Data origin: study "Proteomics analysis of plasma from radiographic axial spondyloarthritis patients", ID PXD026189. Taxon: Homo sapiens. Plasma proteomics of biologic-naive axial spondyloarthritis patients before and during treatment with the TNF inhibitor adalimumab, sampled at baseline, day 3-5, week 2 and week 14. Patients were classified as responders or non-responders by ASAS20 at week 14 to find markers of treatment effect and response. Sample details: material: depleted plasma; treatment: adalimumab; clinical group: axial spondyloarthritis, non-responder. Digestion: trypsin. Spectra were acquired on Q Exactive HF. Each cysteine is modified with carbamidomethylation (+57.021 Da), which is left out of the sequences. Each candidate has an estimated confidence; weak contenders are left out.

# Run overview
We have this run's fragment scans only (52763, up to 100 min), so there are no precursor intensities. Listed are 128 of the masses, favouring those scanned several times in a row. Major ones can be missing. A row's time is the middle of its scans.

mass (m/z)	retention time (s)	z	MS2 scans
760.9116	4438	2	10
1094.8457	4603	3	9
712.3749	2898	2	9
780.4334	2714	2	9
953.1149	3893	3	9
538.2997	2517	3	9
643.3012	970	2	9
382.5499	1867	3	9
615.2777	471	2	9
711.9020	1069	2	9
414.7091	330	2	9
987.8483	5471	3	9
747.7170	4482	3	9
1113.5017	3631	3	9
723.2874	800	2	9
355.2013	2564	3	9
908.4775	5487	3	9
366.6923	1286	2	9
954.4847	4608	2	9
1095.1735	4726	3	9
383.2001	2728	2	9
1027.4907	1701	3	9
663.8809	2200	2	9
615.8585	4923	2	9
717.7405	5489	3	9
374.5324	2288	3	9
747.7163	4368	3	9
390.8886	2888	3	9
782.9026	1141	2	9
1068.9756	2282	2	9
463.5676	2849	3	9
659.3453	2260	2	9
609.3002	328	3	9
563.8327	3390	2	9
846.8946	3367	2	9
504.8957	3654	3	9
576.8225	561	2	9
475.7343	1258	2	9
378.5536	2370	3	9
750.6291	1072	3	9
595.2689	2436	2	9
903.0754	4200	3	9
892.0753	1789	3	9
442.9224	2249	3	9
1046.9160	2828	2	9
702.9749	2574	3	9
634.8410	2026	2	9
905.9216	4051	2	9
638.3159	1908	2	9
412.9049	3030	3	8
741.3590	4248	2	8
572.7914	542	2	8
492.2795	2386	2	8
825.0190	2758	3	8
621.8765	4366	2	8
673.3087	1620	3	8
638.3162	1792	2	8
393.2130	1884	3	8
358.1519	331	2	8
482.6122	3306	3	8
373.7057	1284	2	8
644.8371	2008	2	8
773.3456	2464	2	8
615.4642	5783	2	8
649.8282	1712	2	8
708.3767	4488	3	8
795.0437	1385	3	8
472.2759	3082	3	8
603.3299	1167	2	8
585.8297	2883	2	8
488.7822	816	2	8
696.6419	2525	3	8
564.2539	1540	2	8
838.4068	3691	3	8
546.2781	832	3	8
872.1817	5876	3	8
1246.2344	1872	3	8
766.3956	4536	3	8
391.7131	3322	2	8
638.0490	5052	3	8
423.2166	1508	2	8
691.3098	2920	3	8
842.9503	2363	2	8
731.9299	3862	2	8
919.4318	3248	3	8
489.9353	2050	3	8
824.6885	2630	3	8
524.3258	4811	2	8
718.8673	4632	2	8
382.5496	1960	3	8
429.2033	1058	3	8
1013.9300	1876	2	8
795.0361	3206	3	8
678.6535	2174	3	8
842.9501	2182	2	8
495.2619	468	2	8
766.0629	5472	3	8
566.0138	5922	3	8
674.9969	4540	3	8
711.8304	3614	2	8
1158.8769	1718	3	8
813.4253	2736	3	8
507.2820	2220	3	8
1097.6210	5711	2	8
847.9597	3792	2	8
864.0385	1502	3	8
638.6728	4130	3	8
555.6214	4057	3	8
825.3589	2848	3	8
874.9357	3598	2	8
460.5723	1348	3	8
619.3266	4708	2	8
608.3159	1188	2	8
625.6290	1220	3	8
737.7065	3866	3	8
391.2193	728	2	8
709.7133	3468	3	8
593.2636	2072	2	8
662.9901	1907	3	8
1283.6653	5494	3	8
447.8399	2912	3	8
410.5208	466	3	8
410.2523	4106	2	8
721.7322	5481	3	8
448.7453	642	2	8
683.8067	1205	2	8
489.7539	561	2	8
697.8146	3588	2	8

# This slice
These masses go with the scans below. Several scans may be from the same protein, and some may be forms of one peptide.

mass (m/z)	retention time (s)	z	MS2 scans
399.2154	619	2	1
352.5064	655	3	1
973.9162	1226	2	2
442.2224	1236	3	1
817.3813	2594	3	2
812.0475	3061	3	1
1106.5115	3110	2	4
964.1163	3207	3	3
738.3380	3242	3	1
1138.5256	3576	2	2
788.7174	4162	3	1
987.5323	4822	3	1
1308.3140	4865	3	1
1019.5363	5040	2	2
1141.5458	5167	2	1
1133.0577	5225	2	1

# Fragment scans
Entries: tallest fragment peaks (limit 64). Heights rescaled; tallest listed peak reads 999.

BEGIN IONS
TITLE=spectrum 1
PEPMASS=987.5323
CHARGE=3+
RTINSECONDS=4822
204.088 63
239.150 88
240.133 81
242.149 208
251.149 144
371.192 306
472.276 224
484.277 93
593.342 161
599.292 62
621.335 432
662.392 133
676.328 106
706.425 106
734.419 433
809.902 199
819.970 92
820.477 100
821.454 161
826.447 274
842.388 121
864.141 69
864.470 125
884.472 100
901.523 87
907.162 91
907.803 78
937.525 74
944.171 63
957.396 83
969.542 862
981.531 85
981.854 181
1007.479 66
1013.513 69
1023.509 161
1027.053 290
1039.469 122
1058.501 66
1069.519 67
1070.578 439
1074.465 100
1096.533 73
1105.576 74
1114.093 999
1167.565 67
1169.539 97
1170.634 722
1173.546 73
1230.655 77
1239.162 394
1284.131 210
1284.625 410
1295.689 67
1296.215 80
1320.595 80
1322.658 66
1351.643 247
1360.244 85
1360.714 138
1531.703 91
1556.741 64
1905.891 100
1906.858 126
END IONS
First choice: LQELHLSSN[Deamidated]GLESLSPEFLRPVPQLR (probable, 90%)
Fragment ions: 819.970 y14++, 969.542 y17++, 1027.053 y18++, 1070.578 y19++, 1114.093 y20++, 1170.634 y21++, 1239.162 y22++, 1295.689 y23++, 864.141 y23+++, 242.149 b2, 371.192 b3, 484.277 b4, 621.335 b5, 734.419 b6, 821.454 b7, 1023.509 b9, 1322.658 b12, 1105.576 y20-NH3++, 1230.655 y22-NH3++, 593.342 a5, 706.425 a6, 981.531 parent-H2O+++, 981.854 parent-NH3+++, 251.149 internal LH, 820.477 y14++ M+1, 864.470 y23+++ M+1

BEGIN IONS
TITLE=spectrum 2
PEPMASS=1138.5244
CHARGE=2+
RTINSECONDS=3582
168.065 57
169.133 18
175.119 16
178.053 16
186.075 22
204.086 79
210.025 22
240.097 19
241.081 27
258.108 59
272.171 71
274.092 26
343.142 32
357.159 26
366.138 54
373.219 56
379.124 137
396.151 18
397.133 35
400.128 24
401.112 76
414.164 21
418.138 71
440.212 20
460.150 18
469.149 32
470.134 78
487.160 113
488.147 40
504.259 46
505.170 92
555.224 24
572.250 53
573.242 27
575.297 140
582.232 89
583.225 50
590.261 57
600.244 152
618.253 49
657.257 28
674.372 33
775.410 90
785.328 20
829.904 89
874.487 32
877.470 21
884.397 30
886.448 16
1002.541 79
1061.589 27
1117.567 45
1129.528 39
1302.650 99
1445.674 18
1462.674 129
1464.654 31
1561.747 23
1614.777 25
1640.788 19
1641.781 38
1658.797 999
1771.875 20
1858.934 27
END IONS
First choice: QECSIPVCGQDQVTVAMTPR (confident, 99%)
Fragment ions: 175.119 y1, 272.171 y2, 373.219 y3, 504.259 y4, 575.297 y5, 674.372 y6, 775.410 y7, 874.487 y8, 1002.541 y9, 1117.567 y10, 1302.650 y12, 1462.674 y13, 1561.747 y14, 1658.797 y15, 829.904 y15++, 1771.875 y16, 886.448 y16++, 258.108 b2, 418.138 b3, 505.170 b4, 618.253 b5, 1640.788 y15-H2O, 1641.781 y15-NH3, 240.097 b2-H2O, 241.081 b2-NH3, 400.128 b3-H2O, 401.112 b3-NH3, 487.160 b4-H2O, 488.147 b4-NH3, 600.244 b5-H2O, 590.261 a5, 1129.528 parent-H2O++, 357.159 internal PVC

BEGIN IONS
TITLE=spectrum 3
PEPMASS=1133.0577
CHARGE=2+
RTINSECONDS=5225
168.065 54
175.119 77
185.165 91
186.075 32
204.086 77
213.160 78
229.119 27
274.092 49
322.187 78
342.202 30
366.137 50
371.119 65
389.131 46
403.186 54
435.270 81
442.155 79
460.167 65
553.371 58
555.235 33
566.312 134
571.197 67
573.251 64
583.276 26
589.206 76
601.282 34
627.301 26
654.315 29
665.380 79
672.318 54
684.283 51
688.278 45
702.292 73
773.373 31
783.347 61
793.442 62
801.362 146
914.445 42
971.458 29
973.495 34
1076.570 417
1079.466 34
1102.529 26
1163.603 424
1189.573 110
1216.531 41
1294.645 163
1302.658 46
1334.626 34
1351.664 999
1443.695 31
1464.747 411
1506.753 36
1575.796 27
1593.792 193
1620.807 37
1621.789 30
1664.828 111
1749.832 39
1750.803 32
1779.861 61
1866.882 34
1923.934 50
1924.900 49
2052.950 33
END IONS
First choice: IVEGSDAEIGMSPWQVMLFR (confident, 99%)
Fragment ions: 175.119 y1, 322.187 y2, 435.270 y3, 566.312 y4, 665.380 y5, 793.442 y6, 1076.570 y8, 1163.603 y9, 1294.645 y10, 1351.664 y11, 1464.747 y12, 1593.792 y13, 1664.828 y14, 1779.861 y15, 1866.882 y16, 2052.950 y18, 213.160 b2, 342.202 b3, 601.282 b6, 672.318 b7, 801.362 b8, 914.445 b9, 1334.626 y11-NH3, 583.276 b6-H2O, 654.315 b7-H2O, 783.347 b8-H2O, 185.165 a2, 229.119 internal VE, 389.131 internal EGSD

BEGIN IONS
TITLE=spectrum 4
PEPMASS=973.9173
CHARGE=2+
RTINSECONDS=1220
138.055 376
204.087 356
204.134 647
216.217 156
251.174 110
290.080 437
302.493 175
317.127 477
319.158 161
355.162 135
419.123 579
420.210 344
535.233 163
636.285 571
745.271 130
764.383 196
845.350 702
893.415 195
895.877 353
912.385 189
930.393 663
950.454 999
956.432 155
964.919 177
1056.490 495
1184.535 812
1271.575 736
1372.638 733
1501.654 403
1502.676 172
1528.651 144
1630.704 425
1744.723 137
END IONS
First choice: GVCEETSGAYEKTDTDGK (confident, 99%)
Fragment ions: 204.134 y2, 319.158 y3, 420.210 y4, 535.233 y5, 636.285 y6, 764.383 y7, 893.415 y8, 1056.490 y9, 1184.535 y11, 1271.575 y12, 1372.638 y13, 1501.654 y14, 1630.704 y15, 895.877 y16++, 317.127 b3, 745.271 b7-H2O, 964.919 parent-H2O++, 290.080 internal CE, 419.123 internal CEE

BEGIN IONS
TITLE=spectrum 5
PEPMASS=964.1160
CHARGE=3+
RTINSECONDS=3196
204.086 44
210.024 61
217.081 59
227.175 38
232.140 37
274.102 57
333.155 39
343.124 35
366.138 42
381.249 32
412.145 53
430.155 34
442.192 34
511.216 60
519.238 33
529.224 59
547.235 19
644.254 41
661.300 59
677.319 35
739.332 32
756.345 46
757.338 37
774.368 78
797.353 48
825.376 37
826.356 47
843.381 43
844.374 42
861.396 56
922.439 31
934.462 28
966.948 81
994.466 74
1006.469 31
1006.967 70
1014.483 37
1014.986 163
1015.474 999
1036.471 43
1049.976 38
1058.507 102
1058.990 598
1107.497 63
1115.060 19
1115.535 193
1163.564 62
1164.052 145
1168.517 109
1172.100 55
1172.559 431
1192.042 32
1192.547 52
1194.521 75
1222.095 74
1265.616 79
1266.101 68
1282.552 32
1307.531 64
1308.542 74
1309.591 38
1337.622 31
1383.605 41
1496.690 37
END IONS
First choice: SEGSSVNLSPPLEQCVPDRGQ[Deamidated]QYQ[Deamidated]GR (unlikely, 35%) / SEGSSVNLSPPLEQCVPDRGQQ[Deamidated]YQ[Deamidated]GR (unlikely, 30%) / SEGSSVNLSPPLEQCVPDRGQ[Deamidated]Q[Deamidated]YQGR (unlikely, 25%) / none of these (unlikely, 10%)
Fragment ions under the best match: 232.140 y2, 994.466 y8, 797.353 y13++, 966.948 y16++, 1015.474 y17++, 1058.990 y18++, 1115.535 y19++, 1172.559 y20++, 1222.095 y21++, 1265.616 y22++, 1337.622 y24++, 217.081 b2, 274.102 b3, 547.235 b6, 774.368 b8, 861.396 b9, 1006.469 y17-H2O++, 1006.967 y17-NH3++, 1049.976 y18-H2O++, 1163.564 y20-H2O++, 1164.052 y20-NH3++, 343.124 b4-H2O, 430.155 b5-H2O, 529.224 b6-H2O, 644.254 b7-NH3, 756.345 b8-H2O, 757.338 b8-NH3, 843.381 b9-H2O, 844.374 b9-NH3, 519.238 a6

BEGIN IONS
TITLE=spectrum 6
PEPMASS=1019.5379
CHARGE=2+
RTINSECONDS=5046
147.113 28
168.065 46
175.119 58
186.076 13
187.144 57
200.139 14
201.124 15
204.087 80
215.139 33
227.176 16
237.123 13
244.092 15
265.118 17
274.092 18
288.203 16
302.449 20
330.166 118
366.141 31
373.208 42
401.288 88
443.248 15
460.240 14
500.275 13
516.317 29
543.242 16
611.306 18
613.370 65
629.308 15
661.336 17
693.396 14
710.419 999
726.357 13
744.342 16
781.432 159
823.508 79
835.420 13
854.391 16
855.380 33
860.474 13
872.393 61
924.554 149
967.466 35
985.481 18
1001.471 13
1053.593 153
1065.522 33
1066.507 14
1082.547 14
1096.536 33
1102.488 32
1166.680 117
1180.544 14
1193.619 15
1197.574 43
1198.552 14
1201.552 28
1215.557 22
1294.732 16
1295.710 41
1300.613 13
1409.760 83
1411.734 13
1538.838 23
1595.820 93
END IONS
First choice: TLDLGEN[Deamidated]QLETLPPDLLR (likely, 80%) / TLDLGENQ[Deamidated]LETLPPDLLR (unlikely, 15%)
Fragment ions under the best match: 175.119 y1, 288.203 y2, 401.288 y3, 516.317 y4, 613.370 y5, 710.419 y6, 823.508 y7, 924.554 y8, 1053.593 y9, 1166.680 y10, 1294.732 y11, 1409.760 y12, 1595.820 y14, 215.139 b2, 330.166 b3, 443.248 b4, 500.275 b5, 629.308 b6, 744.342 b7, 872.393 b8, 985.481 b9, 1215.557 b11, 693.396 y6-NH3, 611.306 b6-H2O, 854.391 b8-H2O, 855.380 b8-NH3, 967.466 b9-H2O, 1197.574 b11-H2O, 1198.552 b11-NH3, 187.144 a2, 227.176 internal LL, 244.092 internal N[Deamidated]Q

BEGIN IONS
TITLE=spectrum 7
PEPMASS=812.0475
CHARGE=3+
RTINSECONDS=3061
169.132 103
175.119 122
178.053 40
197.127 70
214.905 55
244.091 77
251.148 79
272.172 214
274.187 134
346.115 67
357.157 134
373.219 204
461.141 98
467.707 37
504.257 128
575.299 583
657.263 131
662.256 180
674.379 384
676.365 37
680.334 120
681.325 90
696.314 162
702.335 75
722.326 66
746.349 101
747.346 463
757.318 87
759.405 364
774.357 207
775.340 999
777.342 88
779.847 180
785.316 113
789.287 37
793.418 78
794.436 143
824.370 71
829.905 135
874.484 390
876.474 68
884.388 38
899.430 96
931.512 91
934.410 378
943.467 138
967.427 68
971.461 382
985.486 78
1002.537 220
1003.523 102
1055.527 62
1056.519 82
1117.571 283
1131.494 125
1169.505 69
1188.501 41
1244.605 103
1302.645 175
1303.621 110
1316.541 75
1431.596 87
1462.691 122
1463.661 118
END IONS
First choice: RQ[Deamidated]ECSIPVCGQDQVTVAMTPR as its M+1 isotope (probable, 90%)
Fragment ions: 175.119 y1, 272.172 y2, 373.219 y3, 504.257 y4, 575.299 y5, 874.484 y8, 1002.537 y9, 1117.571 y10, 1302.645 y12, 1462.691 y13, 829.905 y15++, 662.256 b5, 775.340 b6, 971.461 b8, 1131.494 b9, 1188.501 b10, 1431.596 b12, 747.346 a6, 943.467 a8, 169.132 internal PV-CO, 197.127 internal PV, 244.091 internal QD, 357.157 internal PVC, 657.263 internal PVCGQD

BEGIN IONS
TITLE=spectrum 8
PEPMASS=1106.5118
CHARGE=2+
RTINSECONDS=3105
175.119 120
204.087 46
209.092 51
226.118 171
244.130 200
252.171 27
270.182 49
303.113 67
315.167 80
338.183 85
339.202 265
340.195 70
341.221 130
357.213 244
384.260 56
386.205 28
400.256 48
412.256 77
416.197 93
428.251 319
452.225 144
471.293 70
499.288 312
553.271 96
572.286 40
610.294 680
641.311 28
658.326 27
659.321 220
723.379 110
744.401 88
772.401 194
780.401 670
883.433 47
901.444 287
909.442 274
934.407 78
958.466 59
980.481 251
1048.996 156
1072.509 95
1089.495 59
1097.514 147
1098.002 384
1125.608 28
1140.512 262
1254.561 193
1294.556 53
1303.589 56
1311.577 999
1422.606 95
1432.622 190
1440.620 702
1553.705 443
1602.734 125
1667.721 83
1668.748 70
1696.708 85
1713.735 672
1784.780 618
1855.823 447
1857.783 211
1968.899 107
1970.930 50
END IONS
First choice: DKLAACLEGNCAEGLGTNYR (confident, 99%)
Fragment ions: 175.119 y1, 338.183 y2, 452.225 y3, 553.271 y4, 610.294 y5, 723.379 y6, 780.401 y7, 909.442 y8, 980.481 y9, 1140.512 y10, 1254.561 y11, 1311.577 y12, 1440.620 y13, 1553.705 y14, 1713.735 y15, 1784.780 y16, 1855.823 y17, 1968.899 y18, 1048.996 y19++, 244.130 b2, 357.213 b3, 428.251 b4, 499.288 b5, 659.321 b6, 772.401 b7, 901.444 b8, 958.466 b9, 1072.509 b10, 1303.589 b12, 1432.622 b13, 1602.734 b15, 1294.556 y12-NH3, 1422.606 y13-H2O, 1696.708 y15-NH3, 226.118 b2-H2O, 339.202 b3-H2O, 641.311 b6-H2O, 883.433 b8-H2O, 400.256 a4, 471.293 a5, 1097.514 parent-H2O++, 1098.002 parent-NH3++, 303.113 internal AAC, 384.260 internal KLAA, 386.205 internal LGTN, 416.197 internal LAAC

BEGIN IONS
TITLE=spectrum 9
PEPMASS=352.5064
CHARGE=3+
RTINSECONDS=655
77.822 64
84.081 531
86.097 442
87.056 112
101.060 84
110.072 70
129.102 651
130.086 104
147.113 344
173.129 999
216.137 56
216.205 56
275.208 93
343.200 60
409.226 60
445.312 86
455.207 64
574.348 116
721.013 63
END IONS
First choice: not identified

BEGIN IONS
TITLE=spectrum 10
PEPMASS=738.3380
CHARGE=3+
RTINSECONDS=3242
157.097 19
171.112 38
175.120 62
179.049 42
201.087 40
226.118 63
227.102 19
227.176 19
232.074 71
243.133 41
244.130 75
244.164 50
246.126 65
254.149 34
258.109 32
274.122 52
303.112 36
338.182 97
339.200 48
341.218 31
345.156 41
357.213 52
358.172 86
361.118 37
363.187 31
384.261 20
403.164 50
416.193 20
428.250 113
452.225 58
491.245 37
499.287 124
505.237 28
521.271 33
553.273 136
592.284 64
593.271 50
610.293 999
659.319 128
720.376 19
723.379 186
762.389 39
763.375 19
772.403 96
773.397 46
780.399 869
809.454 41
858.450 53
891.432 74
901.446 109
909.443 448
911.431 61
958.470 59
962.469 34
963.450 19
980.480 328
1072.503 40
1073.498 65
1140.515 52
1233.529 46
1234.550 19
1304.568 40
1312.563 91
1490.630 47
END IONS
Compared with scan 8, the neutral mass is about 0.98 Da heavier. Shared peaks include that scan's y3, y4, y5, y6, y7, y8, y9 and y10. Shifted by that mass: that scan's b10 to 1073.498, b12 to 1304.568, y12 to 1312.563.
First choice: DKLAACLEGN[Deamidated]CAEGLGTNYR (confident, 99%)
Fragment ions: 175.120 y1, 338.182 y2, 452.225 y3, 553.273 y4, 610.293 y5, 723.379 y6, 780.399 y7, 909.443 y8, 980.480 y9, 1140.515 y10, 1312.563 y12, 244.130 b2, 357.213 b3, 428.250 b4, 499.287 b5, 659.319 b6, 772.403 b7, 901.446 b8, 958.470 b9, 1073.498 b10, 1233.529 b11, 1304.568 b12, 1490.630 b14, 592.284 y5-H2O, 593.271 y5-NH3, 762.389 y7-H2O, 763.375 y7-NH3, 891.432 y8-H2O, 962.469 y9-H2O, 963.450 y9-NH3, 226.118 b2-H2O, 227.102 b2-NH3, 339.200 b3-H2O, 171.112 internal GL, 201.087 internal AE, 232.074 internal AC, 243.133 internal LE, 246.126 internal CL-CO, 258.109 internal AEG, 274.122 internal CL, 303.112 internal AAC, 361.118 internal CAE, 384.261 internal KLAA, 403.164 internal CLE

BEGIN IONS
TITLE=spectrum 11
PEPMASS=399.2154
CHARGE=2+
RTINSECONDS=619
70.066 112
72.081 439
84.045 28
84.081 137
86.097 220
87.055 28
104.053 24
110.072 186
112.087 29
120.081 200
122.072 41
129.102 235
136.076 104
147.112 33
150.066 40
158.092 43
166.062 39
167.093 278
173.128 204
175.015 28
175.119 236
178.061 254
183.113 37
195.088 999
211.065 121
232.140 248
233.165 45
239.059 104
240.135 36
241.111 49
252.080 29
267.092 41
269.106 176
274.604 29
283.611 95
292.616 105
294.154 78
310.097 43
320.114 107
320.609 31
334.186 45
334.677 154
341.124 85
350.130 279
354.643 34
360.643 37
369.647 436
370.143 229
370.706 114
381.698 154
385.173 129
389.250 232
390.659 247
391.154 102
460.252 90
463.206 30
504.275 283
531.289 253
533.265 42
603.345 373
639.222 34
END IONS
First choice: GHVN[Deamidated]ITR (confident, 99%)
Fragment ions: 175.119 y1, 389.250 y3, 504.275 y4, 603.345 y5, 370.706 y6++, 195.088 b2, 294.154 b3, 158.092 y1-NH3, 167.093 a2, 72.081 immonium V, 86.097 immonium L/I, 110.072 immonium H, 112.087 immonium R-NH3

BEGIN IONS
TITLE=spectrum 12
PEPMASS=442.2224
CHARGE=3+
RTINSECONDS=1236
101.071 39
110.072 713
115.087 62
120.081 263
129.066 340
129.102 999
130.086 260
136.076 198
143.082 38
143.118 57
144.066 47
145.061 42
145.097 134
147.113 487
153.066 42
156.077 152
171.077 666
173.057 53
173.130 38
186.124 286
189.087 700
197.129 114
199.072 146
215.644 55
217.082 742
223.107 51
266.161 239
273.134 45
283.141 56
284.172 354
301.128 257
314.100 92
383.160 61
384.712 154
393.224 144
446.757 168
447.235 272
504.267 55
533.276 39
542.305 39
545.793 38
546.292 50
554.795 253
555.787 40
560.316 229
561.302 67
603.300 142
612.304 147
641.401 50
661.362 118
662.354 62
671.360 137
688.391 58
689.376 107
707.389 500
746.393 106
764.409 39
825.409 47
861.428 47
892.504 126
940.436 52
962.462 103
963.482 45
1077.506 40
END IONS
First choice: TDTDGKFLYHK (confident, 99%)
Fragment ions: 147.113 y1, 284.172 y2, 447.235 y3, 560.316 y4, 707.389 y5, 892.504 y7, 446.757 y7++, 504.267 y8++, 554.795 y9++, 612.304 y10++, 217.082 b2, 129.102 y1-H2O, 130.086 y1-NH3, 266.161 y2-H2O, 542.305 y4-H2O, 545.793 y9-H2O++, 603.300 y10-H2O++, 199.072 b2-H2O, 301.128 b6-NH3++, 189.087 a2, 145.061 internal DG-CO, 173.057 internal DG, 186.124 internal GK, 110.072 immonium H, 120.081 immonium F, 136.076 immonium Y, 546.292 y9-H2O++ M+1

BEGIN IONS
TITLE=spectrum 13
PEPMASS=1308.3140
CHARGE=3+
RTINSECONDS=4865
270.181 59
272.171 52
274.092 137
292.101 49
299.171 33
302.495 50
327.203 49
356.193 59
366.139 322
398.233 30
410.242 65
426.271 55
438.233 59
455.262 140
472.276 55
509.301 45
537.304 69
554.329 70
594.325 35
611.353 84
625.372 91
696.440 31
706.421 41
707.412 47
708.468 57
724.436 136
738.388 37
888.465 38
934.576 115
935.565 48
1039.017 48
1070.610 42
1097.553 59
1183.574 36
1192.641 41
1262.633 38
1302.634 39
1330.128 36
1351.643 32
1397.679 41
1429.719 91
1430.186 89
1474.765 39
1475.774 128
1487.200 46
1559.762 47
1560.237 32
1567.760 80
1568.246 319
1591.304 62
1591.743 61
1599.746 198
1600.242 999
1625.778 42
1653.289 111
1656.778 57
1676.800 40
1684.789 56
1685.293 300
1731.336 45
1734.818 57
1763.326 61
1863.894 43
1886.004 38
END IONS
First choice: VVAQGVGIPEDSIFTM[Oxidation]ADRGECVPGEQ[Deamidated]EPEPILIPR (probable, 85%) / none of these (unlikely, 15%)
Fragment ions: 272.171 y2, 708.468 y6, 934.576 y8, 1192.641 y10, 1475.774 y13, 738.388 y13++, 1863.894 y16, 1039.017 y18++, 1487.200 y26++, 1600.242 y28++, 1685.293 y30++, 1734.818 y31++, 1763.326 y32++, 270.181 b3, 398.233 b4, 455.262 b5, 554.329 b6, 611.353 b7, 724.436 b8, 1656.778 b31++, 1568.246 y28-CH4SO++, 1591.743 y28-NH3++, 1653.289 y30-CH4SO++, 1676.800 y30-NH3++, 1731.336 y32-CH4SO++, 438.233 b5-NH3, 537.304 b6-NH3, 594.325 b7-NH3, 706.421 b8-H2O, 707.412 b8-NH3, 1599.746 b30-NH3++, 696.440 a8, 1302.634 parent-NH3+++, 299.171 internal VAQ, 327.203 internal GVGI, 356.193 internal VAQG

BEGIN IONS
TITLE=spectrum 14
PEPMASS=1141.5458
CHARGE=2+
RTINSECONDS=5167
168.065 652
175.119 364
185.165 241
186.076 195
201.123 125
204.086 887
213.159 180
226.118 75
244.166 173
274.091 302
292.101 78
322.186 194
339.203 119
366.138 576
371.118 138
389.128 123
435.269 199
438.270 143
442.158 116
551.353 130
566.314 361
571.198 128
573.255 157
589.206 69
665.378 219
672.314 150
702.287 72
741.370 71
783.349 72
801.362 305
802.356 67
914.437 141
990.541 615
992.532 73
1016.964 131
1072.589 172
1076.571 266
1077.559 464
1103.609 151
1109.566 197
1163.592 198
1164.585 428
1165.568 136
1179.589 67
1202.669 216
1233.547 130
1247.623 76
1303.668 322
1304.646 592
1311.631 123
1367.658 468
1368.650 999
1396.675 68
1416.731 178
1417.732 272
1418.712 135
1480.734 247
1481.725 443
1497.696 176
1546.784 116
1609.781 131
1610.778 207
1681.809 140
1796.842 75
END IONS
Against scan 3, the neutral mass is about 16.98 Da heavier. Shared peaks include scan 3's b7, b8, b9, y1, y2, y3, y4 and y5. Moved by the same mass: that scan's y10 to 1311.631, y11 to 1368.650, y12 to 1481.725, y13 to 1610.778, y14 to 1681.809.
First choice: IVEGSDAEIGM[Oxidation]SPWQ[Deamidated]VMLFR (probable, 95%)
Fragment ions: 175.119 y1, 322.186 y2, 435.269 y3, 566.314 y4, 665.378 y5, 1077.559 y8, 1164.585 y9, 1311.631 y10, 1368.650 y11, 1481.725 y12, 741.370 y12++, 1610.778 y13, 1681.809 y14, 1796.842 y15, 213.159 b2, 672.314 b7, 801.362 b8, 914.437 b9, 1247.623 y10-CH4SO, 1304.646 y11-CH4SO, 1417.732 y12-CH4SO, 783.349 b8-H2O, 185.165 a2, 389.128 internal EGSD

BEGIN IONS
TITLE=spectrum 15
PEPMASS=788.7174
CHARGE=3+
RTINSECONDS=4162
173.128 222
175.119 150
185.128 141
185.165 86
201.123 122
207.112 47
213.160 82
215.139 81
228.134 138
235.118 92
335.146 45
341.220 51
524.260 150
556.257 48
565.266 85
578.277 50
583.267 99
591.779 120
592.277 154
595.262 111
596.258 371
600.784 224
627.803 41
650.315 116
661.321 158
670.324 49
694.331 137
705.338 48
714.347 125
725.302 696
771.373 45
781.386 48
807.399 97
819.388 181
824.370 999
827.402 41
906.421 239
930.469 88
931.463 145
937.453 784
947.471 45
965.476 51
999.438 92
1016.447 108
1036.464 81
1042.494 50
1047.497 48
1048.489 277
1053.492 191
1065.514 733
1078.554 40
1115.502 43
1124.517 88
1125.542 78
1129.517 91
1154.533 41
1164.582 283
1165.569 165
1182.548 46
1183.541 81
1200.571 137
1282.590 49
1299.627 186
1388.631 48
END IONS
First choice: ALSKHQ[Deamidated]DFNSAVQLVENFCR (possible, 60%) / ALSKHQDFN[Deamidated]SAVQLVENFCR (unlikely, 5%) / none of these (unlikely, 35%)
Fragment ions under the best match: 175.119 y1, 335.146 y2, 596.258 y4, 725.302 y5, 824.370 y6, 937.453 y7, 1065.514 y8, 1164.582 y9, 185.128 b2, 781.386 b7, 1042.494 b9, 1129.517 b10, 565.266 b10++, 1200.571 b11, 600.784 b11++, 1299.627 b12, 650.315 b12++, 714.347 b13++, 1047.497 y8-H2O, 1048.489 y8-NH3, 556.257 b10-H2O++, 1182.548 b11-H2O, 1183.541 b11-NH3, 591.779 b11-H2O++, 592.277 b11-NH3++, 705.338 b13-H2O++, 173.128 internal LS-CO, 185.165 internal LV-CO, 201.123 internal LS, 213.160 internal LV, 228.134 internal VQ, 341.220 internal VQL

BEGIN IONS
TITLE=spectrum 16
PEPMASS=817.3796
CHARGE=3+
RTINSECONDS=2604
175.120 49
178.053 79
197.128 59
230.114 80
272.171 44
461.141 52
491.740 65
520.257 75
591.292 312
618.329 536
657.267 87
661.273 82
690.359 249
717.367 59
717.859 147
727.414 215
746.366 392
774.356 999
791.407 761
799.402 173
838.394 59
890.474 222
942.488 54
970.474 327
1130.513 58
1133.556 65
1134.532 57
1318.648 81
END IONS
First choice: RQECSIPVCGQ[Deamidated]DQVTVAM[Oxidation]TPR as its M+1 isotope (possible, 60%) / RQECSIPVCGQDQ[Deamidated]VTVAM[Oxidation]TPR as its M+1 isotope (unlikely, 30%)
Fragment ions under the best match: 175.120 y1, 272.171 y2, 520.257 y4, 591.292 y5, 690.359 y6, 791.407 y7, 890.474 y8, 1133.556 y10, 838.394 y15++, 661.273 b5, 774.356 b6, 970.474 b8, 1130.513 b9, 727.414 y7-CH4SO, 746.366 a6, 942.488 a8, 197.128 internal PV

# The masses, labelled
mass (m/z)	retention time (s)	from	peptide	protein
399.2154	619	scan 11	GHVN[Deamidated]ITR	F2
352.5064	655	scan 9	not assigned	-
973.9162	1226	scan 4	GVCEETSGAYEKTDTDGK	AMBP
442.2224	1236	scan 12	TDTDGKFLYHK	AMBP
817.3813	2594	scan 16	RQECSIPVCGQ[Deamidated]DQVTVAM[Oxidation]TPR as its M+1 isotope (uncertain)	F2
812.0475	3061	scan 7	RQ[Deamidated]ECSIPVCGQDQVTVAMTPR as its M+1 isotope	F2
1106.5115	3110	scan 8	DKLAACLEGNCAEGLGTNYR	F2
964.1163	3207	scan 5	SEGSSVNLSPPLEQCVPDRGQ[Deamidated]QYQ[Deamidated]GR (site uncertain)	F2
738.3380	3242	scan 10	DKLAACLEGN[Deamidated]CAEGLGTNYR	F2
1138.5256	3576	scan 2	QECSIPVCGQDQVTVAMTPR	F2
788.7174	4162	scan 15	ALSKHQ[Deamidated]DFNSAVQLVENFCR (uncertain)	F2, if the peptide is right
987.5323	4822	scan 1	LQELHLSSN[Deamidated]GLESLSPEFLRPVPQLR	LRG1
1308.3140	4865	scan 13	VVAQGVGIPEDSIFTM[Oxidation]ADRGECVPGEQ[Deamidated]EPEPILIPR	AMBP
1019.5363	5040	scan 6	TLDLGEN[Deamidated]QLETLPPDLLR (site uncertain)	LRG1
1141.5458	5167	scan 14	IVEGSDAEIGM[Oxidation]SPWQ[Deamidated]VMLFR	F2
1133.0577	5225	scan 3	IVEGSDAEIGMSPWQVMLFR	F2

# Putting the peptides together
- Scans 1 and 6: 2 peptides of Leucine-rich alpha-2-glycoprotein (LRG1, P02750). These scans cover residues 94-119 and 192-209 of its 347 residues.
- Scans 2, 3, 5, 7, 8, 10, 11, 14 and 16: 6 peptides of Prothrombin (F2, P00734). These scans cover residues 98-124, 178-224 and 364-383 of its 622 residues. Scan 15 may belong here too.
- Scans 4, 12 and 13: 3 peptides of Protein AMBP (AMBP, P02760). These scans cover residues 89-111 and 167-202 of its 352 residues.